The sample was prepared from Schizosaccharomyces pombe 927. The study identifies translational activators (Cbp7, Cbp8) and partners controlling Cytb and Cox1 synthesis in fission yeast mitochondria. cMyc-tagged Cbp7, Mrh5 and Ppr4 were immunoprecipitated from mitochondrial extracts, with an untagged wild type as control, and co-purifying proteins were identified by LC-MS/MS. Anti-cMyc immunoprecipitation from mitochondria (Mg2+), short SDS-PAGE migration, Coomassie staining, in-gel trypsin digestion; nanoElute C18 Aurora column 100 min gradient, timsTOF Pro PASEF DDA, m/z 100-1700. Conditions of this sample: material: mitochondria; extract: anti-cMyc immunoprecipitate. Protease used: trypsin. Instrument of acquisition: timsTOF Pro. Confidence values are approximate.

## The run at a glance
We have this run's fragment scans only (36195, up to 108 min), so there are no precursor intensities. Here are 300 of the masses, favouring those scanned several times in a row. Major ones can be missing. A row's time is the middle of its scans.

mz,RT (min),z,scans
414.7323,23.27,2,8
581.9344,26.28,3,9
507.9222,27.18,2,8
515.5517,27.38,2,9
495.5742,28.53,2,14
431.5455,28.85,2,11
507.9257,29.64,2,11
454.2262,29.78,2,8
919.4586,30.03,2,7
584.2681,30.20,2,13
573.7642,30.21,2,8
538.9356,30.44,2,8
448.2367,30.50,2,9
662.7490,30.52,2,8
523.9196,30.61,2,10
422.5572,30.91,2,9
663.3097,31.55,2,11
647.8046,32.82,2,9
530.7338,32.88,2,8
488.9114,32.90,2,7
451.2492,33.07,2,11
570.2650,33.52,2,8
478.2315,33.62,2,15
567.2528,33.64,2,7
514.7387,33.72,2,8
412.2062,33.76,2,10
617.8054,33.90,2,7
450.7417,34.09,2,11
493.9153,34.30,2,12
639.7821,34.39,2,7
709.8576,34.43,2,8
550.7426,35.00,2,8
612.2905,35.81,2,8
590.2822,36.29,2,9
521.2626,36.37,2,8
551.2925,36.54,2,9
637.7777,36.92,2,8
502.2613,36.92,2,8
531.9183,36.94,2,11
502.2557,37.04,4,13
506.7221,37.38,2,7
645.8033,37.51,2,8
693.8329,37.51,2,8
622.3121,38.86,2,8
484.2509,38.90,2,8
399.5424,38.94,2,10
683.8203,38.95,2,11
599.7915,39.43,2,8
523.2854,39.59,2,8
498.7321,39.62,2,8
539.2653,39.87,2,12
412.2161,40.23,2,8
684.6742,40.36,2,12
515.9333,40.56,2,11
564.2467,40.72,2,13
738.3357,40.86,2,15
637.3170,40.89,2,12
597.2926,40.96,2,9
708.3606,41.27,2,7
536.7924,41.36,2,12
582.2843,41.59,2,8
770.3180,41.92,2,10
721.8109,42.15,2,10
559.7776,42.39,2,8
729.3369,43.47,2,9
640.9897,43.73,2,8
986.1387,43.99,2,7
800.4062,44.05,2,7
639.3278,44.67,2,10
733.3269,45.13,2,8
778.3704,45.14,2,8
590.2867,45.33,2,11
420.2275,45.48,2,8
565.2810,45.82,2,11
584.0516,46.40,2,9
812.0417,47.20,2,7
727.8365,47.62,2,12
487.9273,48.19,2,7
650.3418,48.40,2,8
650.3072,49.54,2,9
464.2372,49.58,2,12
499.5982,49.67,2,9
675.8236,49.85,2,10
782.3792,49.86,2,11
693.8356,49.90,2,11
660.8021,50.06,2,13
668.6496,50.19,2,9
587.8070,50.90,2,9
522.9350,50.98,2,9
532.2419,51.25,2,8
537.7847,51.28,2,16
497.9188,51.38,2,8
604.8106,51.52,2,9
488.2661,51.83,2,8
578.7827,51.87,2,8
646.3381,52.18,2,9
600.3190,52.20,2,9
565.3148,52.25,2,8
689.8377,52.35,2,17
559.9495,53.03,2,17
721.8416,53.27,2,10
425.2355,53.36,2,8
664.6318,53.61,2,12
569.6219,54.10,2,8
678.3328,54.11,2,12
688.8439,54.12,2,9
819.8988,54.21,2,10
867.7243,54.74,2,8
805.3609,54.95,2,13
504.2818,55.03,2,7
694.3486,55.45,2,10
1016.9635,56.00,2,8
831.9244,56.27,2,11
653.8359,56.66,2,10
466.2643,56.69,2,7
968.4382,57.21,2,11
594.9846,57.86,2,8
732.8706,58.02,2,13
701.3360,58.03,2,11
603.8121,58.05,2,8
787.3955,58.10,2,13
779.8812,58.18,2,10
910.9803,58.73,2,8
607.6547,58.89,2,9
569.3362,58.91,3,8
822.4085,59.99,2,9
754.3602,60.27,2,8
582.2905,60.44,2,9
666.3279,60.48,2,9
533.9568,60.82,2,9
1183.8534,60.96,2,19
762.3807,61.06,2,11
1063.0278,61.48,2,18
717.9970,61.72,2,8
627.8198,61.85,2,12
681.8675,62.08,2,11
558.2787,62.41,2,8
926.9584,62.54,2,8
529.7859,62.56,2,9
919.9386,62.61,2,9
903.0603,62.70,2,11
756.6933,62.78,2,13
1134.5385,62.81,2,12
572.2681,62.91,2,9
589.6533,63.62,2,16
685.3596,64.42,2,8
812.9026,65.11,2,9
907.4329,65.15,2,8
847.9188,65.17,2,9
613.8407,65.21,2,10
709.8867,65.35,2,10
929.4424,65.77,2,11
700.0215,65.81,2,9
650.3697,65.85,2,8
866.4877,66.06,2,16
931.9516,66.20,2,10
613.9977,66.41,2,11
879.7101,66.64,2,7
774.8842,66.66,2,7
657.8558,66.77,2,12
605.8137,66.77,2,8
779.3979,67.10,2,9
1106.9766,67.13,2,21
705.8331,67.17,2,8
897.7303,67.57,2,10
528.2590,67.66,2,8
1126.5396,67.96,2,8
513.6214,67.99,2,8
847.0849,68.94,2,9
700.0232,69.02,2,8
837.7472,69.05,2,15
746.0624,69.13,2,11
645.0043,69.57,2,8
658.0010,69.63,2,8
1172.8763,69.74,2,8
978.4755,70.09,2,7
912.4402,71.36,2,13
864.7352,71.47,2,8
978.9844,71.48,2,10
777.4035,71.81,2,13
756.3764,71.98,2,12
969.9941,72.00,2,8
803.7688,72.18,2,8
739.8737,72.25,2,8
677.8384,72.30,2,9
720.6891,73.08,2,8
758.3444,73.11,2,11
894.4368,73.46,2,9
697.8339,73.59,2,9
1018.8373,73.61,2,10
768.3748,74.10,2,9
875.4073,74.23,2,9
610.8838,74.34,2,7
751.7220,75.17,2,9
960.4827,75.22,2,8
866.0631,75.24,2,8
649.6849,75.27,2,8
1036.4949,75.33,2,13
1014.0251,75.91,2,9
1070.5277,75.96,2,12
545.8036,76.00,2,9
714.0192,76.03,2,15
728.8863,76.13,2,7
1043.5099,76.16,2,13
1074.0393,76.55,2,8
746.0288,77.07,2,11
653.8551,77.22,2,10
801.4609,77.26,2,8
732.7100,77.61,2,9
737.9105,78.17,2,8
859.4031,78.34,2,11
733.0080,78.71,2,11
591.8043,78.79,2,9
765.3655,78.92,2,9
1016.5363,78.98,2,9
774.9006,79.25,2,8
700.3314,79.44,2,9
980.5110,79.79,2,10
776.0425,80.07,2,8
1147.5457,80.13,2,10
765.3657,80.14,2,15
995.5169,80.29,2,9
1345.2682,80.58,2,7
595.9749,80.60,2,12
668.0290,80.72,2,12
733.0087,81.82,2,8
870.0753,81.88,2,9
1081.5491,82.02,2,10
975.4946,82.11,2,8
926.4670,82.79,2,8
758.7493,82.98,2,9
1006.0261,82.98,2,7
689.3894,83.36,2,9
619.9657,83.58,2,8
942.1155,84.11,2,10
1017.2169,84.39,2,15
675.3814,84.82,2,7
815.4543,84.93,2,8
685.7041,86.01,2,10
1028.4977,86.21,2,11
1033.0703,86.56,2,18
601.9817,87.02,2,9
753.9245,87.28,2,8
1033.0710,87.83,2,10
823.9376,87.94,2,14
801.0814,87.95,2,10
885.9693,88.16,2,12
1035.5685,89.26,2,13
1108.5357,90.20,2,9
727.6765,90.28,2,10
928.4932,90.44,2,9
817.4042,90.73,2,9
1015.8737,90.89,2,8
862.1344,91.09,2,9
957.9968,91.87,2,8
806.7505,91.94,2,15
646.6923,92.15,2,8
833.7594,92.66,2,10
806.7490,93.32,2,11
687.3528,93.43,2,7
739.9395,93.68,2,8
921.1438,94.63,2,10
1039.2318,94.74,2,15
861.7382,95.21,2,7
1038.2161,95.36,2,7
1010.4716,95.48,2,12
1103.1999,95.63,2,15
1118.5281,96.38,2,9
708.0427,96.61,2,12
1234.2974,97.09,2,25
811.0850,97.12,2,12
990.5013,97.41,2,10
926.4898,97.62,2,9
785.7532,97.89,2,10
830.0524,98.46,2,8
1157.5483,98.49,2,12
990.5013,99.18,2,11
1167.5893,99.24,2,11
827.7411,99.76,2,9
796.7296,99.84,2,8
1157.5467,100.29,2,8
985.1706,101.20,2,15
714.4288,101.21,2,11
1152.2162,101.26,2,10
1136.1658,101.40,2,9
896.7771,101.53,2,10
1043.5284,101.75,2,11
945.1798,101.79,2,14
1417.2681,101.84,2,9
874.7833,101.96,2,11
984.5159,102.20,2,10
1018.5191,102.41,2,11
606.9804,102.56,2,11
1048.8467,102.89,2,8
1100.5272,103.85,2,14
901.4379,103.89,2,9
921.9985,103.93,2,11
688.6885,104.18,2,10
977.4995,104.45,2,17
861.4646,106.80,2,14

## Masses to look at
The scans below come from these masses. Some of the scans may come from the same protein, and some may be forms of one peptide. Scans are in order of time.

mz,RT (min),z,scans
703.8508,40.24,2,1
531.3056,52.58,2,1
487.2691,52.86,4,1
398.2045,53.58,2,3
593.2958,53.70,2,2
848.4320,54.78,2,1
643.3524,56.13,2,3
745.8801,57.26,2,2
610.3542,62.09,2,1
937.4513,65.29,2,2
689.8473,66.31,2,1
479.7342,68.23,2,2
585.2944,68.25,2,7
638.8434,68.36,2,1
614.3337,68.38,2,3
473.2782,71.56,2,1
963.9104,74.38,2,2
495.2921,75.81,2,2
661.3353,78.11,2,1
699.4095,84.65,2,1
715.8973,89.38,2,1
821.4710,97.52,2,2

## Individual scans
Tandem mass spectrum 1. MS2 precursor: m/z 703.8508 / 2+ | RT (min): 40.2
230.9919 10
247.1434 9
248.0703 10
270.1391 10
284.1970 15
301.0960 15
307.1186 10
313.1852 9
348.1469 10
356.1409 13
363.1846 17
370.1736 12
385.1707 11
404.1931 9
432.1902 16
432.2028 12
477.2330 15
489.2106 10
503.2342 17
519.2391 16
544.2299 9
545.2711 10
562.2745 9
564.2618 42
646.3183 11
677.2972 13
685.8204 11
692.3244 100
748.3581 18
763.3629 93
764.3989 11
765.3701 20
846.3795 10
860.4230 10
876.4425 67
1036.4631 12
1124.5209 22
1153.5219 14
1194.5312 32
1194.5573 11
Putative peptide: VLASC[+57.0215]IAQSNSEK 99%
Peak annotations:
230.9919 10 ?
247.1434 9 ?
248.0703 10 internal SC[+57.0215]
270.1391 10 ?
284.1970 15 b3
301.0960 15 ?
307.1186 10 ?
313.1852 9 internal IAQ
348.1469 10 ?
356.1409 13 ?
363.1846 17 y3
370.1736 12 ?
385.1707 11 ?
404.1931 9 ?
432.1902 16 internal LASC[+57.0215]
432.2028 12 ?
477.2330 15 y4
489.2106 10 ?
503.2342 17 ?
519.2391 16 ?
544.2299 9 ?
545.2711 10 ?
562.2745 9 ?
564.2618 42 y5
646.3183 11 ?
677.2972 13 ?
685.8204 11 ?
692.3244 100 y6
748.3581 18 ?
763.3629 93 y7
764.3989 11 ?
765.3701 20 ?
846.3795 10 ?
860.4230 10 ?
876.4425 67 y8
1036.4631 12 y9
1124.5209 22 ?
1153.5219 14 ?
1194.5312 32 y11
1194.5573 11 ?

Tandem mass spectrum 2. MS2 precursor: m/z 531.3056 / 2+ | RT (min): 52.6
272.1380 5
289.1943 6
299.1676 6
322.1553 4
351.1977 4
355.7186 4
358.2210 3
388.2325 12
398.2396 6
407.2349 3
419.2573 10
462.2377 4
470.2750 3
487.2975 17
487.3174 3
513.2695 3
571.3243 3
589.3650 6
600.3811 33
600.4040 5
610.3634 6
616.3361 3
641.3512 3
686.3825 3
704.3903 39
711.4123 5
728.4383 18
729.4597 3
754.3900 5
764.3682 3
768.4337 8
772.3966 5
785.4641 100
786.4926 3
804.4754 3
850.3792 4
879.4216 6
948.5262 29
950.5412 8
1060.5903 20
Putative peptide: IYGQLVVNR 99%
Peak annotations:
272.1380 5 y2-NH3
289.1943 6 ?
299.1676 6 ?
322.1553 4 ?
351.1977 4 ?
355.7186 4 ?
358.2210 3 ?
388.2325 12 y3
398.2396 6 internal GQLV
407.2349 3 ?
419.2573 10 ?
462.2377 4 b4
470.2750 3 y4-NH3
487.2975 17 y4
487.3174 3 ?
513.2695 3 ?
571.3243 3 ?
589.3650 6 ?
600.3811 33 y5
600.4040 5 ?
610.3634 6 ?
616.3361 3 ?
641.3512 3 ?
686.3825 3 ?
704.3903 39 ?
711.4123 5 y6-NH3
728.4383 18 y6
729.4597 3 ?
754.3900 5 ?
764.3682 3 ?
768.4337 8 y7-NH3
772.3966 5 ?
785.4641 100 y7
786.4926 3 ?
804.4754 3 ?
850.3792 4 ?
879.4216 6 ?
948.5262 29 y8
950.5412 8 ?
1060.5903 20 ?

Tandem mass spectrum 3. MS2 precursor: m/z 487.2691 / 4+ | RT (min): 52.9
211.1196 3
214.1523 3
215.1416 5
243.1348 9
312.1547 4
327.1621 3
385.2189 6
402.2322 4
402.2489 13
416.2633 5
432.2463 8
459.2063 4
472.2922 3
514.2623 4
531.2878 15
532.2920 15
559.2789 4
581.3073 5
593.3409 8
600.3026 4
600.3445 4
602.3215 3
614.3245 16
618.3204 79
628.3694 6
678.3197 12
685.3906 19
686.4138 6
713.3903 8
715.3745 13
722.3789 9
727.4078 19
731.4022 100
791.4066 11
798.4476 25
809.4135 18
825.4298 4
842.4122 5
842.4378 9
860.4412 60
Putative peptide: no confident match

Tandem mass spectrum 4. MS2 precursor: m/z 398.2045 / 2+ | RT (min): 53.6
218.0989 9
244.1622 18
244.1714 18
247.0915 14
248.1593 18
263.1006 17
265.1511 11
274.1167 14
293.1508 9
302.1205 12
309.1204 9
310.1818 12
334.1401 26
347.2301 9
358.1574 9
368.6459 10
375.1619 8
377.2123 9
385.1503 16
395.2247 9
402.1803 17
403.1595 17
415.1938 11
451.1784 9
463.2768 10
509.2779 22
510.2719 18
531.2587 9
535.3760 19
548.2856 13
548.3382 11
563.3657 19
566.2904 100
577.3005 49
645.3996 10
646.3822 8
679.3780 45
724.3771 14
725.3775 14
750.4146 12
Putative peptide: AFDAFPK 98%
Peak annotations:
218.0989 9 ?
244.1622 18 y2
244.1714 18 ?
247.0915 14 ?
248.1593 18 ?
263.1006 17 ?
265.1511 11 ?
274.1167 14 ?
293.1508 9 ?
302.1205 12 ?
309.1204 9 ?
310.1818 12 ?
334.1401 26 b3
347.2301 9 ?
358.1574 9 ?
368.6459 10 ?
375.1619 8 ?
377.2123 9 ?
385.1503 16 ?
395.2247 9 ?
402.1803 17 ?
403.1595 17 ?
415.1938 11 ?
451.1784 9 ?
463.2768 10 ?
509.2779 22 ?
510.2719 18 ?
531.2587 9 ?
535.3760 19 ?
548.2856 13 ?
548.3382 11 ?
563.3657 19 ?
566.2904 100 ?
577.3005 49 y5
645.3996 10 ?
646.3822 8 ?
679.3780 45 ?
724.3771 14 y6
725.3775 14 ?
750.4146 12 ?

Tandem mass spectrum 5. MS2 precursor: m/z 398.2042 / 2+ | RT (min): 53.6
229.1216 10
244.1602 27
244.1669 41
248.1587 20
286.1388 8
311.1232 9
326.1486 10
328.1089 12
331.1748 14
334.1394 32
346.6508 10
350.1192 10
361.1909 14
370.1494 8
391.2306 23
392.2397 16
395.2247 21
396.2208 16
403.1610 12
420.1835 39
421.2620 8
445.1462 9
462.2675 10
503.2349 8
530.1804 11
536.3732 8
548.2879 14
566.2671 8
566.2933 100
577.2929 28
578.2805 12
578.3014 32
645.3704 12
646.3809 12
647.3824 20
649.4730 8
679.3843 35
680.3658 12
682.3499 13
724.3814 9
Same precursor as scan 4 and at about the same time. The peaks in common include that scan's b3, y2 and y5.
Putative peptide: AFDAFPK 99%
Peak annotations:
229.1216 10 ?
244.1602 27 ?
244.1669 41 y2
248.1587 20 ?
286.1388 8 ?
311.1232 9 ?
326.1486 10 ?
328.1089 12 ?
331.1748 14 ?
334.1394 32 b3
346.6508 10 ?
350.1192 10 ?
361.1909 14 ?
370.1494 8 ?
391.2306 23 y3
392.2397 16 ?
395.2247 21 ?
396.2208 16 ?
403.1610 12 ?
420.1835 39 ?
421.2620 8 ?
445.1462 9 ?
462.2675 10 y4
503.2349 8 ?
530.1804 11 ?
536.3732 8 ?
548.2879 14 ?
566.2671 8 ?
566.2933 100 ?
577.2929 28 y5
578.2805 12 ?
578.3014 32 ?
645.3704 12 ?
646.3809 12 ?
647.3824 20 ?
649.4730 8 ?
679.3843 35 ?
680.3658 12 ?
682.3499 13 ?
724.3814 9 ?

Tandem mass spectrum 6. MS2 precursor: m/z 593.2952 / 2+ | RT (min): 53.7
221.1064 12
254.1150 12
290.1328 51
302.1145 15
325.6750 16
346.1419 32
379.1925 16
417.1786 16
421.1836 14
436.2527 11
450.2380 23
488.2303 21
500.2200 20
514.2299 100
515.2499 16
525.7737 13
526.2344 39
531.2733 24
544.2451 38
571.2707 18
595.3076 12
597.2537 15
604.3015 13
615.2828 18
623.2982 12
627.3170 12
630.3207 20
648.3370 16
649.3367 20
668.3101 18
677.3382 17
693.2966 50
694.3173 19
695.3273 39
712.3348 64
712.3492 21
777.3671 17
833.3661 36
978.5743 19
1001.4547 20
Putative peptide: ALPAPTM[+15.9949]PTPSS 90%
Peak annotations:
221.1064 12 ?
254.1150 12 ?
290.1328 51 y3
302.1145 15 ?
325.6750 16 ?
346.1419 32 ?
379.1925 16 ?
417.1786 16 ?
421.1836 14 ?
436.2527 11 ?
450.2380 23 ?
488.2303 21 y5
500.2200 20 ?
514.2299 100 ?
515.2499 16 ?
525.7737 13 ?
526.2344 39 ?
531.2733 24 ?
544.2451 38 ?
571.2707 18 y6-CH4SO
595.3076 12 ?
597.2537 15 ?
604.3015 13 ?
615.2828 18 ?
623.2982 12 ?
627.3170 12 ?
630.3207 20 ?
648.3370 16 ?
649.3367 20 ?
668.3101 18 ?
677.3382 17 ?
693.2966 50 ?
694.3173 19 ?
695.3273 39 ?
712.3348 64 ?
712.3492 21 ?
777.3671 17 ?
833.3661 36 y8
978.5743 19 ?
1001.4547 20 y10

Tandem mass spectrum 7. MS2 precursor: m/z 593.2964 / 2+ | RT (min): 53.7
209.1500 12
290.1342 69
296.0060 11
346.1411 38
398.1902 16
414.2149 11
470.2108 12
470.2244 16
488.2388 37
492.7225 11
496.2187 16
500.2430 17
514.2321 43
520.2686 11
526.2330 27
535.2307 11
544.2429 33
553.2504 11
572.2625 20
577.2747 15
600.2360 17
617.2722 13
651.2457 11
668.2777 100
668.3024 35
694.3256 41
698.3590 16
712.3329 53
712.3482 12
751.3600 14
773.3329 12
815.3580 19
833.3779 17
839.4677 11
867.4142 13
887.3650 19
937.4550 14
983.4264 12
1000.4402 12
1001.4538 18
Same precursor as scan 6 and at about the same time. Recurring here: that scan's y3, y5 and y8.
Putative peptide: ALPAPTM[+15.9949]PTPSS 90%
Peak annotations:
209.1500 12 ?
290.1342 69 y3
296.0060 11 ?
346.1411 38 ?
398.1902 16 ?
414.2149 11 ?
470.2108 12 ?
470.2244 16 y5-H2O
488.2388 37 y5
492.7225 11 ?
496.2187 16 ?
500.2430 17 ?
514.2321 43 ?
520.2686 11 ?
526.2330 27 ?
535.2307 11 ?
544.2429 33 ?
553.2504 11 ?
572.2625 20 ?
577.2747 15 ?
600.2360 17 ?
617.2722 13 ?
651.2457 11 ?
668.2777 100 ?
668.3024 35 ?
694.3256 41 ?
698.3590 16 b7
712.3329 53 ?
712.3482 12 ?
751.3600 14 ?
773.3329 12 ?
815.3580 19 y8-H2O
833.3779 17 y8
839.4677 11 ?
867.4142 13 ?
887.3650 19 ?
937.4550 14 ?
983.4264 12 ?
1000.4402 12 ?
1001.4538 18 ?

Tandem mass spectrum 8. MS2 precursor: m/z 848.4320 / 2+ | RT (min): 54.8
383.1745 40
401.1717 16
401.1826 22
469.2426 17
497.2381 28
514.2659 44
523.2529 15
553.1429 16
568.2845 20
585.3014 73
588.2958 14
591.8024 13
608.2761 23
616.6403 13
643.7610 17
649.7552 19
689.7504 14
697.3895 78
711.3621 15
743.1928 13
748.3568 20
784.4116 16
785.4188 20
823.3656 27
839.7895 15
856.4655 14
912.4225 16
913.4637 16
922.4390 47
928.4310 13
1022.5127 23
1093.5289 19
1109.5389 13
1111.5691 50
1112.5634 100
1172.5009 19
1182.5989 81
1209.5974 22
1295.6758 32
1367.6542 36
Putative peptide: NASQLAPTESPPEINK 90%
Peak annotations:
383.1745 40 b4-H2O
401.1717 16 ?
401.1826 22 b4
469.2426 17 ?
497.2381 28 b5-NH3
514.2659 44 b5
523.2529 15 ?
553.1429 16 ?
568.2845 20 ?
585.3014 73 b6
588.2958 14 ?
591.8024 13 y11²⁺
608.2761 23 ?
616.6403 13 ?
643.7610 17 ?
649.7552 19 ?
689.7504 14 ?
697.3895 78 y6
711.3621 15 ?
743.1928 13 ?
748.3568 20 ?
784.4116 16 y7
785.4188 20 ?
823.3656 27 ?
839.7895 15 ?
856.4655 14 ?
912.4225 16 ?
913.4637 16 y8
922.4390 47 ?
928.4310 13 ?
1022.5127 23 ?
1093.5289 19 ?
1109.5389 13 ?
1111.5691 50 y10
1112.5634 100 ?
1172.5009 19 ?
1182.5989 81 y11
1209.5974 22 ?
1295.6758 32 y12
1367.6542 36 ?

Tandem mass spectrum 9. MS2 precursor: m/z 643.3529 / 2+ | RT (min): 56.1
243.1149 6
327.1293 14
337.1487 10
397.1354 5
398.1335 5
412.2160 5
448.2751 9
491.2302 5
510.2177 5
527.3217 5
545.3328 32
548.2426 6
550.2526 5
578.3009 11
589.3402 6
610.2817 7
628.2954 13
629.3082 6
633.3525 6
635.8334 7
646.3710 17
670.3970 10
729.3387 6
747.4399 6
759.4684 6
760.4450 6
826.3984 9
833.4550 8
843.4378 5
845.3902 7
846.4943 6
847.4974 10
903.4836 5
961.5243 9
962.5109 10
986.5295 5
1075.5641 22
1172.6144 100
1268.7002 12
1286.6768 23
Putative peptide: IPNDSLTPTISK 99%
Peak annotations:
243.1149 6 ?
327.1293 14 internal PND
337.1487 10 ?
397.1354 5 ?
398.1335 5 ?
412.2160 5 ?
448.2751 9 y4
491.2302 5 ?
510.2177 5 b5-NH3
527.3217 5 y5-H2O
545.3328 32 y5
548.2426 6 ?
550.2526 5 ?
578.3009 11 y11-NH3²⁺
589.3402 6 ?
610.2817 7 ?
628.2954 13 internal PNDSLT
629.3082 6 ?
633.3525 6 ?
635.8334 7 ?
646.3710 17 y6
670.3970 10 ?
729.3387 6 ?
747.4399 6 ?
759.4684 6 y7
760.4450 6 ?
826.3984 9 ?
833.4550 8 ?
843.4378 5 ?
845.3902 7 ?
846.4943 6 y8
847.4974 10 ?
903.4836 5 ?
961.5243 9 y9
962.5109 10 ?
986.5295 5 ?
1075.5641 22 y10
1172.6144 100 y11
1268.7002 12 ?
1286.6768 23 ?

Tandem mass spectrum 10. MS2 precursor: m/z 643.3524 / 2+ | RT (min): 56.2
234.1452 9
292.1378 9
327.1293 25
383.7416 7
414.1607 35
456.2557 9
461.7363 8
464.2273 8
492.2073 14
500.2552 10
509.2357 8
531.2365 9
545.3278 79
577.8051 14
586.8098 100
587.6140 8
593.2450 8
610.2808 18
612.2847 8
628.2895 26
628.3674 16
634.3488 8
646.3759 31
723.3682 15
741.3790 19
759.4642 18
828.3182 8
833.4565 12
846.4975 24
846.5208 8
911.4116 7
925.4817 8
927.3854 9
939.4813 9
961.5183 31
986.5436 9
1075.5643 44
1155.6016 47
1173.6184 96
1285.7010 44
Same precursor as scan 9 and at about the same time. Shared peaks include scan 9's y5, y6, y7, y8, y9 and y10.
Putative peptide: IPNDSLTPTISK 99%
Peak annotations:
234.1452 9 y2
292.1378 9 ?
327.1293 25 internal PND
383.7416 7 ?
414.1607 35 internal PNDS
456.2557 9 ?
461.7363 8 ?
464.2273 8 ?
492.2073 14 ?
500.2552 10 ?
509.2357 8 b5-H2O
531.2365 9 ?
545.3278 79 y5
577.8051 14 y11-H2O²⁺
586.8098 100 y11²⁺
587.6140 8 ?
593.2450 8 ?
610.2808 18 ?
612.2847 8 ?
628.2895 26 ?
628.3674 16 y6-H2O
634.3488 8 p-H2O²⁺
646.3759 31 y6
723.3682 15 b7-H2O
741.3790 19 b7
759.4642 18 y7
828.3182 8 ?
833.4565 12 ?
846.4975 24 y8
846.5208 8 ?
911.4116 7 ?
925.4817 8 ?
927.3854 9 ?
939.4813 9 b9
961.5183 31 y9
986.5436 9 ?
1075.5643 44 y10
1155.6016 47 y11-NH3
1173.6184 96 ?
1285.7010 44 p

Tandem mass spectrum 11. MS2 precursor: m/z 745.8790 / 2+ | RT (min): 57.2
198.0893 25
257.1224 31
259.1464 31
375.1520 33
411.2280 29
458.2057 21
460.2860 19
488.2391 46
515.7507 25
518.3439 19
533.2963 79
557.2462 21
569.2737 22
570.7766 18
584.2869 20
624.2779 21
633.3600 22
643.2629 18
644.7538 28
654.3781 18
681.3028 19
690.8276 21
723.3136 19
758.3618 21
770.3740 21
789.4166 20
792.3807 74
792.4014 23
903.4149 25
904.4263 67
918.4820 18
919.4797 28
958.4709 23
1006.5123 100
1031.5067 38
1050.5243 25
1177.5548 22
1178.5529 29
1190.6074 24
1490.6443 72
Putative peptide: LSIEQQC[+57.0215]VSGIEK 90%
Peak annotations:
198.0893 25 ?
257.1224 31 ?
259.1464 31 ?
375.1520 33 ?
411.2280 29 ?
458.2057 21 ?
460.2860 19 ?
488.2391 46 ?
515.7507 25 y9-H2O²⁺
518.3439 19 ?
533.2963 79 y5
557.2462 21 ?
569.2737 22 ?
570.7766 18 ?
584.2869 20 ?
624.2779 21 ?
633.3600 22 ?
643.2629 18 ?
644.7538 28 ?
654.3781 18 ?
681.3028 19 ?
690.8276 21 ?
723.3136 19 ?
758.3618 21 ?
770.3740 21 ?
789.4166 20 ?
792.3807 74 ?
792.4014 23 y7
903.4149 25 y8-NH3
904.4263 67 ?
918.4820 18 ?
919.4797 28 ?
958.4709 23 b8
1006.5123 100 ?
1031.5067 38 ?
1050.5243 25 ?
1177.5548 22 y10
1178.5529 29 y10+i
1190.6074 24 ?
1490.6443 72 ?

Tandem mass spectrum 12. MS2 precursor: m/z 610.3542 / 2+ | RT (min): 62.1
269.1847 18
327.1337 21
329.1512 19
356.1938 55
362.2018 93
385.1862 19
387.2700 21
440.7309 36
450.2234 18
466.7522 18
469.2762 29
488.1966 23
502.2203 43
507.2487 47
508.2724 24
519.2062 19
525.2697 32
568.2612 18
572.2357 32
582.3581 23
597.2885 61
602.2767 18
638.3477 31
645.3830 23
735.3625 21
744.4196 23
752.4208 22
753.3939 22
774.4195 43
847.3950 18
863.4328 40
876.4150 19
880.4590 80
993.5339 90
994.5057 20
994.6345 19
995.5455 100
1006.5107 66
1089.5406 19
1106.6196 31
Putative peptide: IIIQNLYTNK 99%
Peak annotations:
269.1847 18 ?
327.1337 21 ?
329.1512 19 ?
356.1938 55 internal IQN
362.2018 93 y3
385.1862 19 ?
387.2700 21 ?
440.7309 36 y7²⁺
450.2234 18 ?
466.7522 18 ?
469.2762 29 internal IIQN
488.1966 23 ?
502.2203 43 ?
507.2487 47 y4-H2O
508.2724 24 ?
519.2062 19 ?
525.2697 32 y4
568.2612 18 ?
572.2357 32 ?
582.3581 23 b5
597.2885 61 ?
602.2767 18 ?
638.3477 31 y5
645.3830 23 ?
735.3625 21 y6-NH3
744.4196 23 ?
752.4208 22 ?
753.3939 22 ?
774.4195 43 ?
847.3950 18 ?
863.4328 40 y7-NH3
876.4150 19 ?
880.4590 80 y7
993.5339 90 y8
994.5057 20 ?
994.6345 19 ?
995.5455 100 ?
1006.5107 66 ?
1089.5406 19 ?
1106.6196 31 y9

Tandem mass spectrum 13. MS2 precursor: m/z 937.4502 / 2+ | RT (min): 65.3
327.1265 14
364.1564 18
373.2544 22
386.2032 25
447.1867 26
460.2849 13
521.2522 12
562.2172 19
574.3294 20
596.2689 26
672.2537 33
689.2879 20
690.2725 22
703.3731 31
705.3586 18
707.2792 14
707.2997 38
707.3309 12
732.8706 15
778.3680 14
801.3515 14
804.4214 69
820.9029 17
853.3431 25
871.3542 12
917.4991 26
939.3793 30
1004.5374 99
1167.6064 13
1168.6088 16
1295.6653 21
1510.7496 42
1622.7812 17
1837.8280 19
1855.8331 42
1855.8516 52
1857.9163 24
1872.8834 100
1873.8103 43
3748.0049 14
Putative peptide: SFETNQYSLTENSVVR 99%
Peak annotations:
327.1265 14 ?
364.1564 18 b3
373.2544 22 y3
386.2032 25 ?
447.1867 26 b4-H2O
460.2849 13 y4
521.2522 12 ?
562.2172 19 b5-NH3
574.3294 20 y5
596.2689 26 ?
672.2537 33 ?
689.2879 20 b6-H2O
690.2725 22 b6-NH3
703.3731 31 y6
705.3586 18 y12²⁺
707.2792 14 ?
707.2997 38 b6
707.3309 12 ?
732.8706 15 ?
778.3680 14 ?
801.3515 14 ?
804.4214 69 y7
820.9029 17 ?
853.3431 25 b7-NH3
871.3542 12 ?
917.4991 26 y8
939.3793 30 b8-H2O
1004.5374 99 y9
1167.6064 13 y10
1168.6088 16 y10+i
1295.6653 21 y11
1510.7496 42 y13
1622.7812 17 y14-NH3
1837.8280 19 ?
1855.8331 42 ?
1855.8516 52 ?
1857.9163 24 ?
1872.8834 100 ?
1873.8103 43 ?
3748.0049 14 ?

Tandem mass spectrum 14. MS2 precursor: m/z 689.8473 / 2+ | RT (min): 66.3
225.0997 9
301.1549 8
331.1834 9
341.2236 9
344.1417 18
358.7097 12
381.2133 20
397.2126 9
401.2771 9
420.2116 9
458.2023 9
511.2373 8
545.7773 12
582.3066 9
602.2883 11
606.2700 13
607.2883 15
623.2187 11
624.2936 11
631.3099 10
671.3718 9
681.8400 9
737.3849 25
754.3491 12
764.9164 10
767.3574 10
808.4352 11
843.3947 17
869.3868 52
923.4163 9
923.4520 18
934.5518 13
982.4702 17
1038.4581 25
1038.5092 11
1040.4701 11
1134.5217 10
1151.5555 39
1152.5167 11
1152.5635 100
Putative peptide: VQLDDALQDAYK 99%
Peak annotations:
225.0997 9 ?
301.1549 8 ?
331.1834 9 ?
341.2236 9 b3
344.1417 18 ?
358.7097 12 ?
381.2133 20 y3
397.2126 9 ?
401.2771 9 ?
420.2116 9 ?
458.2023 9 ?
511.2373 8 y9-NH3²⁺
545.7773 12 ?
582.3066 9 ?
602.2883 11 ?
606.2700 13 ?
607.2883 15 ?
623.2187 11 ?
624.2936 11 y5
631.3099 10 y11-H2O²⁺
671.3718 9 ?
681.8400 9 ?
737.3849 25 y6
754.3491 12 ?
764.9164 10 ?
767.3574 10 ?
808.4352 11 y7
843.3947 17 ?
869.3868 52 ?
923.4163 9 ?
923.4520 18 y8
934.5518 13 ?
982.4702 17 ?
1038.4581 25 y9
1038.5092 11 ?
1040.4701 11 ?
1134.5217 10 y10-NH3
1151.5555 39 y10
1152.5167 11 ?
1152.5635 100 ?

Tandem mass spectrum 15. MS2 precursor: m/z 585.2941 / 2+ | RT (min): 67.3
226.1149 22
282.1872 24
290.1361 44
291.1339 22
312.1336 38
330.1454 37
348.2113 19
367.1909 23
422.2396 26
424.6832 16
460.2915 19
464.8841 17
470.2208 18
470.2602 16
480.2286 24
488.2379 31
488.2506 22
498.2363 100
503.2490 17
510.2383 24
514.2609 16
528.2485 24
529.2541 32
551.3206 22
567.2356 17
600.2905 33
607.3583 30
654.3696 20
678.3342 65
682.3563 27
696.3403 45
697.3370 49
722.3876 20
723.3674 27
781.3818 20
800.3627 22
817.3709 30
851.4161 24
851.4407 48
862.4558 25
Against scan 6, this peptide measures about 16.00 Da lighter. Recurring here: scan 6's y3 and y5. Shifted by that mass: that scan's y8 to 817.3709.
Putative peptide: ALPAPTMPTPSS 90%
Peak annotations:
226.1149 22 ?
282.1872 24 ?
290.1361 44 y3
291.1339 22 ?
312.1336 38 ?
330.1454 37 ?
348.2113 19 ?
367.1909 23 ?
422.2396 26 ?
424.6832 16 ?
460.2915 19 ?
464.8841 17 ?
470.2208 18 y5-H2O
470.2602 16 ?
480.2286 24 ?
488.2379 31 y5
488.2506 22 ?
498.2363 100 ?
503.2490 17 ?
510.2383 24 ?
514.2609 16 ?
528.2485 24 ?
529.2541 32 ?
551.3206 22 b6
567.2356 17 ?
600.2905 33 ?
607.3583 30 ?
654.3696 20 a7
678.3342 65 ?
682.3563 27 b7
696.3403 45 ?
697.3370 49 ?
722.3876 20 ?
723.3674 27 ?
781.3818 20 ?
800.3627 22 ?
817.3709 30 y8
851.4161 24 ?
851.4407 48 ?
862.4558 25 b9-H2O

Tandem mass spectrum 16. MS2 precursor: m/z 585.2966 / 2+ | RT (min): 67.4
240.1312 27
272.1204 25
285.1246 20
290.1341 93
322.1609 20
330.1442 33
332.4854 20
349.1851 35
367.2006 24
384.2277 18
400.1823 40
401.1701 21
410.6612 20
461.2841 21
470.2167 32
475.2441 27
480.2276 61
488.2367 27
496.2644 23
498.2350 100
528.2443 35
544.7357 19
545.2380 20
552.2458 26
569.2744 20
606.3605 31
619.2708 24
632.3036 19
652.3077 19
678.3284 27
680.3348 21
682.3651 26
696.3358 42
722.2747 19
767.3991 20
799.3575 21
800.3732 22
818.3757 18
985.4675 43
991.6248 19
Same precursor as scan 15 and at about the same time. Recurring here: that scan's b7, y3 and y5.
Putative peptide: ALPAPTMPTPSS 90%
Peak annotations:
240.1312 27 ?
272.1204 25 y3-H2O
285.1246 20 ?
290.1341 93 y3
322.1609 20 ?
330.1442 33 ?
332.4854 20 ?
349.1851 35 ?
367.2006 24 internal PAPT
384.2277 18 ?
400.1823 40 ?
401.1701 21 ?
410.6612 20 ?
461.2841 21 ?
470.2167 32 y5-H2O
475.2441 27 ?
480.2276 61 ?
488.2367 27 y5
496.2644 23 ?
498.2350 100 internal PAPTM
528.2443 35 ?
544.7357 19 ?
545.2380 20 ?
552.2458 26 ?
569.2744 20 ?
606.3605 31 ?
619.2708 24 y6
632.3036 19 ?
652.3077 19 ?
678.3284 27 ?
680.3348 21 ?
682.3651 26 b7
696.3358 42 ?
722.2747 19 ?
767.3991 20 ?
799.3575 21 y8-H2O
800.3732 22 ?
818.3757 18 ?
985.4675 43 y10
991.6248 19 ?

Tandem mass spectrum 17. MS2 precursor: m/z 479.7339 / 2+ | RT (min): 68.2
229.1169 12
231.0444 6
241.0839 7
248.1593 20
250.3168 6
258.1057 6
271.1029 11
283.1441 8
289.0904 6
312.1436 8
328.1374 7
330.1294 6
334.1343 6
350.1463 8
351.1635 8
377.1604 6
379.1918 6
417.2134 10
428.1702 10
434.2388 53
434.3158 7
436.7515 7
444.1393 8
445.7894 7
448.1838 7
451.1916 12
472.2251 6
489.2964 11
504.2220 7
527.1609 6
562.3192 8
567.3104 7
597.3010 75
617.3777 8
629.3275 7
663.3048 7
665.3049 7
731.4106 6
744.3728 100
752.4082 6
Putative peptide: DVFYWTK 95%
Peak annotations:
229.1169 12 ?
231.0444 6 ?
241.0839 7 ?
248.1593 20 y2
250.3168 6 ?
258.1057 6 ?
271.1029 11 ?
283.1441 8 ?
289.0904 6 ?
312.1436 8 ?
328.1374 7 ?
330.1294 6 ?
334.1343 6 ?
350.1463 8 ?
351.1635 8 ?
377.1604 6 ?
379.1918 6 ?
417.2134 10 y3-NH3
428.1702 10 ?
434.2388 53 y3
434.3158 7 ?
436.7515 7 ?
444.1393 8 ?
445.7894 7 ?
448.1838 7 ?
451.1916 12 ?
472.2251 6 ?
489.2964 11 ?
504.2220 7 ?
527.1609 6 ?
562.3192 8 ?
567.3104 7 ?
597.3010 75 y4
617.3777 8 ?
629.3275 7 ?
663.3048 7 ?
665.3049 7 ?
731.4106 6 ?
744.3728 100 y5
752.4082 6 ?

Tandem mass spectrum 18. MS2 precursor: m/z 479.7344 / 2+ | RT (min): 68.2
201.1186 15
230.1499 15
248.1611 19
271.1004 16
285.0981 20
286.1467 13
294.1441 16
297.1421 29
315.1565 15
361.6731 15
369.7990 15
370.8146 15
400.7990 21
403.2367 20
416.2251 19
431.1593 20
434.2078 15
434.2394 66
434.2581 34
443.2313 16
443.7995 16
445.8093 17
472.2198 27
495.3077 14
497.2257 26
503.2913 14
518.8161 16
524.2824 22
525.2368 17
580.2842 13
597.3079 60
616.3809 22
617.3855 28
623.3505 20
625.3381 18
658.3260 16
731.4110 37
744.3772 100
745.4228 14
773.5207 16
Same precursor as scan 17 and at about the same time. The peaks in common include scan 17's y2, y3, y4 and y5.
Putative peptide: DVFYWTK 99%
Peak annotations:
201.1186 15 ?
230.1499 15 y2-H2O
248.1611 19 y2
271.1004 16 ?
285.0981 20 ?
286.1467 13 ?
294.1441 16 ?
297.1421 29 ?
315.1565 15 ?
361.6731 15 ?
369.7990 15 ?
370.8146 15 ?
400.7990 21 ?
403.2367 20 ?
416.2251 19 y3-H2O
431.1593 20 ?
434.2078 15 ?
434.2394 66 y3
434.2581 34 ?
443.2313 16 ?
443.7995 16 ?
445.8093 17 ?
472.2198 27 ?
495.3077 14 ?
497.2257 26 ?
503.2913 14 ?
518.8161 16 ?
524.2824 22 ?
525.2368 17 b4
580.2842 13 y4-NH3
597.3079 60 y4
616.3809 22 ?
617.3855 28 ?
623.3505 20 ?
625.3381 18 ?
658.3260 16 ?
731.4110 37 ?
744.3772 100 y5
745.4228 14 ?
773.5207 16 ?

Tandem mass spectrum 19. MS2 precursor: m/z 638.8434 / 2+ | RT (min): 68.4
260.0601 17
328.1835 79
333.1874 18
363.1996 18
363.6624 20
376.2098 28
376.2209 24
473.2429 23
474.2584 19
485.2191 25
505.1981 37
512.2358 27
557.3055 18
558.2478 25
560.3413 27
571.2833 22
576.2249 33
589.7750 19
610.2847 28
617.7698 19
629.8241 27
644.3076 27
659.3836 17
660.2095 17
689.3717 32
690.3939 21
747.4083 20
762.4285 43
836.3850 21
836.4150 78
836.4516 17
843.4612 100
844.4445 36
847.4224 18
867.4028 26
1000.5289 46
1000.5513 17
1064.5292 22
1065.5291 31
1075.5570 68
Putative peptide: LVDIM[+15.9949]EALTQK 99%
Peak annotations:
260.0601 17 ?
328.1835 79 b3
333.1874 18 ?
363.1996 18 ?
363.6624 20 ?
376.2098 28 ?
376.2209 24 y3
473.2429 23 ?
474.2584 19 ?
485.2191 25 ?
505.1981 37 internal DIM[+15.9949]E
512.2358 27 ?
557.3055 18 ?
558.2478 25 ?
560.3413 27 y5
571.2833 22 ?
576.2249 33 ?
589.7750 19 ?
610.2847 28 ?
617.7698 19 ?
629.8241 27 ?
644.3076 27 ?
659.3836 17 ?
660.2095 17 ?
689.3717 32 y6
690.3939 21 ?
747.4083 20 ?
762.4285 43 ?
836.3850 21 ?
836.4150 78 y7
836.4516 17 ?
843.4612 100 ?
844.4445 36 ?
847.4224 18 ?
867.4028 26 ?
1000.5289 46 y9-CH4SO
1000.5513 17 ?
1064.5292 22 y9
1065.5291 31 ?
1075.5570 68 ?

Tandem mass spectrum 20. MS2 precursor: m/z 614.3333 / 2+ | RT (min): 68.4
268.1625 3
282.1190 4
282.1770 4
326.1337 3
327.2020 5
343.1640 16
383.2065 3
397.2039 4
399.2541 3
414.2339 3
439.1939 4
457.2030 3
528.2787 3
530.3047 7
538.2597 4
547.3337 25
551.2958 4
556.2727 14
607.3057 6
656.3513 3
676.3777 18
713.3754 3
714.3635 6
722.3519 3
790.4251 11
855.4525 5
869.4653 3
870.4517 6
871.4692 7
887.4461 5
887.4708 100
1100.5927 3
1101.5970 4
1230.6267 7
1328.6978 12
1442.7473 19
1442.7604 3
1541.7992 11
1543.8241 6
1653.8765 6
Putative peptide: no reliable match

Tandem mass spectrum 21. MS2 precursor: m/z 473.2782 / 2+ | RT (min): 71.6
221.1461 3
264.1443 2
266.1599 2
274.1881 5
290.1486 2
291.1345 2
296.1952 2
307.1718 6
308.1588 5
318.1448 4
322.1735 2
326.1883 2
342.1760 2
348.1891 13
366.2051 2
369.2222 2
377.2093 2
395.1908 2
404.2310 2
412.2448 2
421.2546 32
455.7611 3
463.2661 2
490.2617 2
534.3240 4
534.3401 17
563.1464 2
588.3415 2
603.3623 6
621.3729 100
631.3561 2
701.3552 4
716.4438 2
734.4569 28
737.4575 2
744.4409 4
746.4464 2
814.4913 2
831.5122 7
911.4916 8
Putative peptide: NPISLFVR 99%
Peak annotations:
221.1461 3 ?
264.1443 2 ?
266.1599 2 ?
274.1881 5 y2
290.1486 2 ?
291.1345 2 ?
296.1952 2 ?
307.1718 6 ?
308.1588 5 b3-NH3
318.1448 4 ?
322.1735 2 ?
326.1883 2 ?
342.1760 2 ?
348.1891 13 ?
366.2051 2 ?
369.2222 2 ?
377.2093 2 ?
395.1908 2 b4-NH3
404.2310 2 y3-NH3
412.2448 2 ?
421.2546 32 y3
455.7611 3 ?
463.2661 2 ?
490.2617 2 ?
534.3240 4 ?
534.3401 17 y4
563.1464 2 ?
588.3415 2 ?
603.3623 6 y5-H2O
621.3729 100 y5
631.3561 2 ?
701.3552 4 ?
716.4438 2 y6-H2O
734.4569 28 y6
737.4575 2 ?
744.4409 4 ?
746.4464 2 ?
814.4913 2 y7-NH3
831.5122 7 y7
911.4916 8 ?

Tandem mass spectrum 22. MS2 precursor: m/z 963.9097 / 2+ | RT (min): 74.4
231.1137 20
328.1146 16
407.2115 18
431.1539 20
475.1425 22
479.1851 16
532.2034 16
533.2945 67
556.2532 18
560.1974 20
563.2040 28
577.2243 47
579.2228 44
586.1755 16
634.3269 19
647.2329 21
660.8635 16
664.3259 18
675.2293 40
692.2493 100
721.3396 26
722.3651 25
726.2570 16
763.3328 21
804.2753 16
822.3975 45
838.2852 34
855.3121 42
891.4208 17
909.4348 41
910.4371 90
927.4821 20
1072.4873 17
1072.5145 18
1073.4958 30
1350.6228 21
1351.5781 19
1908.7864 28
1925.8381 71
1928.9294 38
Putative peptide: AEDNFDYYSTGMADLSK 90%
Peak annotations:
231.1137 20 ?
328.1146 16 ?
407.2115 18 ?
431.1539 20 ?
475.1425 22 ?
479.1851 16 ?
532.2034 16 ?
533.2945 67 y5
556.2532 18 ?
560.1974 20 b5-NH3
563.2040 28 ?
577.2243 47 b5
579.2228 44 ?
586.1755 16 ?
634.3269 19 ?
647.2329 21 ?
660.8635 16 ?
664.3259 18 y6
675.2293 40 b6-NH3
692.2493 100 b6
721.3396 26 ?
722.3651 25 ?
726.2570 16 ?
763.3328 21 ?
804.2753 16 ?
822.3975 45 y8
838.2852 34 b7-NH3
855.3121 42 b7
891.4208 17 y9-H2O
909.4348 41 y9
910.4371 90 ?
927.4821 20 ?
1072.4873 17 y10
1072.5145 18 ?
1073.4958 30 ?
1350.6228 21 ?
1351.5781 19 ?
1908.7864 28 ?
1925.8381 71 ?
1928.9294 38 ?

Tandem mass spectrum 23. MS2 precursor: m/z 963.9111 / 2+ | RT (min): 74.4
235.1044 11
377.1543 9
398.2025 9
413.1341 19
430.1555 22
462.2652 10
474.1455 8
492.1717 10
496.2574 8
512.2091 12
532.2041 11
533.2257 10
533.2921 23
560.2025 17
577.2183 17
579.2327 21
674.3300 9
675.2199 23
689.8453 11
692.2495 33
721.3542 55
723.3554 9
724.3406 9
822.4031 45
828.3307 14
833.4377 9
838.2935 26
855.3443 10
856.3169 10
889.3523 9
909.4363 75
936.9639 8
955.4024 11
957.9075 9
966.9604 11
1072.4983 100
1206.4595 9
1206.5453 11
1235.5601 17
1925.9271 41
Same precursor as scan 22 and at about the same time. Shared peaks include that scan's b5, b6, y5, y8, y9 and y10.
Putative peptide: AEDNFDYYSTGMADLSK 99%
Peak annotations:
235.1044 11 ?
377.1543 9 ?
398.2025 9 ?
413.1341 19 b4-NH3
430.1555 22 b4
462.2652 10 ?
474.1455 8 ?
492.1717 10 internal DNFD
496.2574 8 ?
512.2091 12 ?
532.2041 11 ?
533.2257 10 ?
533.2921 23 y5
560.2025 17 b5-NH3
577.2183 17 b5
579.2327 21 ?
674.3300 9 ?
675.2199 23 b6-NH3
689.8453 11 ?
692.2495 33 b6
721.3542 55 y7
723.3554 9 ?
724.3406 9 ?
822.4031 45 y8
828.3307 14 ?
833.4377 9 ?
838.2935 26 b7-NH3
855.3443 10 y15-NH3²⁺
856.3169 10 ?
889.3523 9 ?
909.4363 75 y9
936.9639 8 ?
955.4024 11 p-NH3²⁺
957.9075 9 ?
966.9604 11 ?
1072.4983 100 y10
1206.4595 9 b10
1206.5453 11 ?
1235.5601 17 y11
1925.9271 41 ?

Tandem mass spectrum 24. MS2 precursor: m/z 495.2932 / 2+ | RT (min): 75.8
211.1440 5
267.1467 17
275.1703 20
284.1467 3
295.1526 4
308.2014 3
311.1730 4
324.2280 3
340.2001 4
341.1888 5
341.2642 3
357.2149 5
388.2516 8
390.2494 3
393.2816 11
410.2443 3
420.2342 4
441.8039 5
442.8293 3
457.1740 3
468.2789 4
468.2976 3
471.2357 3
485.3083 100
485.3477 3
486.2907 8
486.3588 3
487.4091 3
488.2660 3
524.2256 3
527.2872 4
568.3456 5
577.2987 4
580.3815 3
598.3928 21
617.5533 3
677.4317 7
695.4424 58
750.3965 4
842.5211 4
Putative peptide: FFPLPIQK 99%
Peak annotations:
211.1440 5 internal PL
267.1467 17 a2
275.1703 20 y2
284.1467 3 ?
295.1526 4 ?
308.2014 3 ?
311.1730 4 ?
324.2280 3 internal LPI
340.2001 4 ?
341.1888 5 ?
341.2642 3 ?
357.2149 5 ?
388.2516 8 y3
390.2494 3 ?
393.2816 11 ?
410.2443 3 ?
420.2342 4 ?
441.8039 5 ?
442.8293 3 ?
457.1740 3 ?
468.2789 4 y4-NH3
468.2976 3 ?
471.2357 3 ?
485.3083 100 y4
485.3477 3 ?
486.2907 8 p-H2O²⁺
486.3588 3 ?
487.4091 3 ?
488.2660 3 ?
524.2256 3 ?
527.2872 4 ?
568.3456 5 ?
577.2987 4 ?
580.3815 3 ?
598.3928 21 y5
617.5533 3 ?
677.4317 7 ?
695.4424 58 y6
750.3965 4 ?
842.5211 4 y7

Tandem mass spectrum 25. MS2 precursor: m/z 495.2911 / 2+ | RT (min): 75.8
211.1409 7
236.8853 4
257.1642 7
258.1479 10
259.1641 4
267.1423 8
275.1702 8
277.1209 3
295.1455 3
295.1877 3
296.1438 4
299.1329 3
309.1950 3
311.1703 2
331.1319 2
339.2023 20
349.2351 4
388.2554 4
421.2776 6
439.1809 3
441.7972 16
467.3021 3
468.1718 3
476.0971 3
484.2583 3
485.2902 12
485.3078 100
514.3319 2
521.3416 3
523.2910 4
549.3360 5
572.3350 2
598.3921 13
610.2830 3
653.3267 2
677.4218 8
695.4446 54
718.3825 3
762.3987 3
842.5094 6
Same precursor as scan 24 and at about the same time. Shared peaks include scan 24's y2, y3, y4, y5, y6 and y7.
Putative peptide: FFPLPIQK 99%
Peak annotations:
211.1409 7 ?
236.8853 4 ?
257.1642 7 ?
258.1479 10 y2-NH3
259.1641 4 ?
267.1423 8 ?
275.1702 8 y2
277.1209 3 ?
295.1455 3 b2
295.1877 3 ?
296.1438 4 ?
299.1329 3 ?
309.1950 3 ?
311.1703 2 ?
331.1319 2 ?
339.2023 20 internal PIQ
349.2351 4 ?
388.2554 4 y3
421.2776 6 internal PLPI
439.1809 3 ?
441.7972 16 ?
467.3021 3 ?
468.1718 3 ?
476.0971 3 ?
484.2583 3 ?
485.2902 12 ?
485.3078 100 y4
514.3319 2 ?
521.3416 3 ?
523.2910 4 ?
549.3360 5 internal PLPIQ
572.3350 2 ?
598.3921 13 y5
610.2830 3 ?
653.3267 2 ?
677.4218 8 ?
695.4446 54 y6
718.3825 3 ?
762.3987 3 ?
842.5094 6 y7

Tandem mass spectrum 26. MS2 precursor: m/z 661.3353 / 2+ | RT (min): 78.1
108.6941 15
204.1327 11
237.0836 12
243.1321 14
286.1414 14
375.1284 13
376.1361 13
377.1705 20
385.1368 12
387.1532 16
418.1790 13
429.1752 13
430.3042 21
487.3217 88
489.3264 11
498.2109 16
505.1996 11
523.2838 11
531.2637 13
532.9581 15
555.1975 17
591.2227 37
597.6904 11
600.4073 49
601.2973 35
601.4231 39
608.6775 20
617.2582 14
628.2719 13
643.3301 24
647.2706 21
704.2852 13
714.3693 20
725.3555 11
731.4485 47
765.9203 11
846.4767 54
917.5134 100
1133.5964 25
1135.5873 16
Putative peptide: STSEADMLGLLGK 99%
Peak annotations:
108.6941 15 ?
204.1327 11 y2
237.0836 12 ?
243.1321 14 ?
286.1414 14 ?
375.1284 13 ?
376.1361 13 ?
377.1705 20 ?
385.1368 12 ?
387.1532 16 b4-H2O
418.1790 13 ?
429.1752 13 ?
430.3042 21 y4
487.3217 88 y5
489.3264 11 ?
498.2109 16 ?
505.1996 11 ?
523.2838 11 ?
531.2637 13 ?
532.9581 15 ?
555.1975 17 ?
591.2227 37 b6
597.6904 11 ?
600.4073 49 y6
601.2973 35 ?
601.4231 39 ?
608.6775 20 ?
617.2582 14 ?
628.2719 13 ?
643.3301 24 ?
647.2706 21 ?
704.2852 13 ?
714.3693 20 ?
725.3555 11 ?
731.4485 47 y7
765.9203 11 ?
846.4767 54 y8
917.5134 100 y9
1133.5964 25 y11
1135.5873 16 ?

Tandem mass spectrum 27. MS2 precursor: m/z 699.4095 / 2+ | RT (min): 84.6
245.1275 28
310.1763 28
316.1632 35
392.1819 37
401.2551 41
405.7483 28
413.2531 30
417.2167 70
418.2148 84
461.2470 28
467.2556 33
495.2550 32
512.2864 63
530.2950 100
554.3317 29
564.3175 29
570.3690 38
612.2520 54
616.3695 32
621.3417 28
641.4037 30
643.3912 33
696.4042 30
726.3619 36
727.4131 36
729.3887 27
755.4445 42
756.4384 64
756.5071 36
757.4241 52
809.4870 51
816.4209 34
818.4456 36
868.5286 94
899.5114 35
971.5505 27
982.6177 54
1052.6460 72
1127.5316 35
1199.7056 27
Putative peptide: TPFALINAAAIAPK 99%
Peak annotations:
245.1275 28 ?
310.1763 28 ?
316.1632 35 ?
392.1819 37 ?
401.2551 41 ?
405.7483 28 ?
413.2531 30 ?
417.2167 70 b4
418.2148 84 ?
461.2470 28 ?
467.2556 33 ?
495.2550 32 ?
512.2864 63 b5-H2O
530.2950 100 b5
554.3317 29 ?
564.3175 29 ?
570.3690 38 y6
612.2520 54 ?
616.3695 32 ?
621.3417 28 ?
641.4037 30 y7
643.3912 33 b6
696.4042 30 ?
726.3619 36 ?
727.4131 36 ?
729.3887 27 ?
755.4445 42 y8
756.4384 64 ?
756.5071 36 ?
757.4241 52 b7
809.4870 51 ?
816.4209 34 ?
818.4456 36 ?
868.5286 94 y9
899.5114 35 b9
971.5505 27 ?
982.6177 54 ?
1052.6460 72 y11
1127.5316 35 ?
1199.7056 27 y12

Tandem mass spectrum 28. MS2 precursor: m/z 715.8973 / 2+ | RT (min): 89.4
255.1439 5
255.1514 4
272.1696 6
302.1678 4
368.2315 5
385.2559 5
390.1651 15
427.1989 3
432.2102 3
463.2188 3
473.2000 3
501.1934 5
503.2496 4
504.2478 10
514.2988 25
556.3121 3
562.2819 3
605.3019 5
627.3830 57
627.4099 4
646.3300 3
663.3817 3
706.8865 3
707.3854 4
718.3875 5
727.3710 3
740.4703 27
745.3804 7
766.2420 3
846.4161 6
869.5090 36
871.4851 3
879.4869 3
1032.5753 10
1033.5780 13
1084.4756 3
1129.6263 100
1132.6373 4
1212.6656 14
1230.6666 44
Putative peptide: SLTPYEILELPR 99%
Peak annotations:
255.1439 5 y2-NH3
255.1514 4 ?
272.1696 6 y2
302.1678 4 b3
368.2315 5 y3-NH3
385.2559 5 y3
390.1651 15 internal PYE
427.1989 3 ?
432.2102 3 ?
463.2188 3 ?
473.2000 3 ?
501.1934 5 ?
503.2496 4 internal PYEI
504.2478 10 ?
514.2988 25 y4
556.3121 3 y9-H2O²⁺
562.2819 3 b5
605.3019 5 ?
627.3830 57 y5
627.4099 4 ?
646.3300 3 ?
663.3817 3 y11-H2O²⁺
706.8865 3 p-H2O²⁺
707.3854 4 p-NH3²⁺
718.3875 5 ?
727.3710 3 ?
740.4703 27 y6
745.3804 7 internal PYEILE
766.2420 3 ?
846.4161 6 ?
869.5090 36 y7
871.4851 3 ?
879.4869 3 ?
1032.5753 10 y8
1033.5780 13 y8+i
1084.4756 3 ?
1129.6263 100 y9
1132.6373 4 ?
1212.6656 14 y10-H2O
1230.6666 44 y10

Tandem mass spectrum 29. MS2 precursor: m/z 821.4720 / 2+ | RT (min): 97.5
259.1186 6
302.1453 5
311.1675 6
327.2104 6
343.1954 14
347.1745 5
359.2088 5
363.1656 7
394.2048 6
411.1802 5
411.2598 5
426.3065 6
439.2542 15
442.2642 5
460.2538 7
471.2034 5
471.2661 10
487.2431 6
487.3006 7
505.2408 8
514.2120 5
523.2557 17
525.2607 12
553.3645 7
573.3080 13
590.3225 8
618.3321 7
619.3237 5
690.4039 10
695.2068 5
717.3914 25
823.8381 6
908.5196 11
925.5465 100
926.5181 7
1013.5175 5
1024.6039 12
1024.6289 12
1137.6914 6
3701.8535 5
Putative peptide: FQSAALVPLLDLAQR 90%
Peak annotations:
259.1186 6 ?
302.1453 5 ?
311.1675 6 ?
327.2104 6 ?
343.1954 14 internal SAAL
347.1745 5 ?
359.2088 5 ?
363.1656 7 b3
394.2048 6 ?
411.1802 5 ?
411.2598 5 ?
426.3065 6 ?
439.2542 15 internal PLLD
442.2642 5 ?
460.2538 7 ?
471.2034 5 ?
471.2661 10 ?
487.2431 6 ?
487.3006 7 y4
505.2408 8 b5
514.2120 5 ?
523.2557 17 ?
525.2607 12 ?
553.3645 7 ?
573.3080 13 ?
590.3225 8 ?
618.3321 7 b6
619.3237 5 ?
690.4039 10 ?
695.2068 5 ?
717.3914 25 b7
823.8381 6 ?
908.5196 11 y8-NH3
925.5465 100 y8
926.5181 7 ?
1013.5175 5 ?
1024.6039 12 y9
1024.6289 12 ?
1137.6914 6 y10
3701.8535 5 ?

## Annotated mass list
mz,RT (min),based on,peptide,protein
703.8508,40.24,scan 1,VLASC[+57.0215]IAQSNSEK,pck1
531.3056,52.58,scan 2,IYGQLVVNR,erv41
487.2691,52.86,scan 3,unlabelled,-
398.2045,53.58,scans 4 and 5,AFDAFPK,erv41
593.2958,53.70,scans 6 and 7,ALPAPTM[+15.9949]PTPSS,SPAC4G9.19
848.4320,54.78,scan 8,NASQLAPTESPPEINK,SPAC4G9.19
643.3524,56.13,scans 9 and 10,IPNDSLTPTISK,mdv1
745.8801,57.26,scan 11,LSIEQQC[+57.0215]VSGIEK,pck1
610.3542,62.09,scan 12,IIIQNLYTNK,SPBC16H5.14c
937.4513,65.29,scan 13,SFETNQYSLTENSVVR,erv41
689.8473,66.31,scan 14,VQLDDALQDAYK,pck1
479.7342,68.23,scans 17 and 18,DVFYWTK,mdv1
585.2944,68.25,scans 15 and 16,ALPAPTMPTPSS,SPAC4G9.19
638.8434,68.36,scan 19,LVDIM[+15.9949]EALTQK,SPAC11E3.12
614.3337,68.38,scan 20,unlabelled,-
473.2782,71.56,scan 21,NPISLFVR,mdv1
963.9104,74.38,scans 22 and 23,AEDNFDYYSTGMADLSK,SPAC4G9.19
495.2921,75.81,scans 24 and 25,FFPLPIQK,SPBC16H5.14c
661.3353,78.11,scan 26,STSEADMLGLLGK,erv41
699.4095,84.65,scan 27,TPFALINAAAIAPK,SPBC16H5.14c
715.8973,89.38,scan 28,SLTPYEILELPR,SPAC4G9.19
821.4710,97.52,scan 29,FQSAALVPLLDLAQR,SPAC11E3.12

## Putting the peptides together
- Scans 1, 11 and 14: 3 peptides of Protein kinase C-like 1 (pck1, P36582). These scans cover residues 2-13, 128-140 and 457-469 of its 988 residues.
- Scans 2, 4, 5, 13 and 26: 4 peptides of ER-derived vesicles protein 41 (erv41, O94283). These scans cover residues 12-18, 154-162, 239-254 and 317-329 of its 333 residues.
- Scans 6, 7, 8, 15, 16, 22, 23 and 28: 4 peptides of Uncharacterized J domain-containing protein C4G9.19 (SPAC4G9.19, Q10247). These scans cover residues 30-41, 66-81, 211-227 and 259-270 of its 270 residues.
- Scans 9, 10, 17, 18 and 21: 3 peptides of Mitochondrial division protein 1 (mdv1, Q9P7I3). These scans cover residues 15-26, 31-37 and 57-64 of its 651 residues.
- Scans 12, 24, 25 and 27: 3 peptides of Uncharacterized oxidoreductase C16H5.14c (SPBC16H5.14c, Q1MTR7). These scans cover residues 106-119, 239-248 and 266-273 of its 286 residues.
- Scans 19 and 29: 2 peptides of NADH-ubiquinone oxidoreductase 24 kDa subunit homolog C11E3.12, mitochondrial (SPAC11E3.12, O13691). These scans cover residues 26-40 and 150-160 of its 162 residues.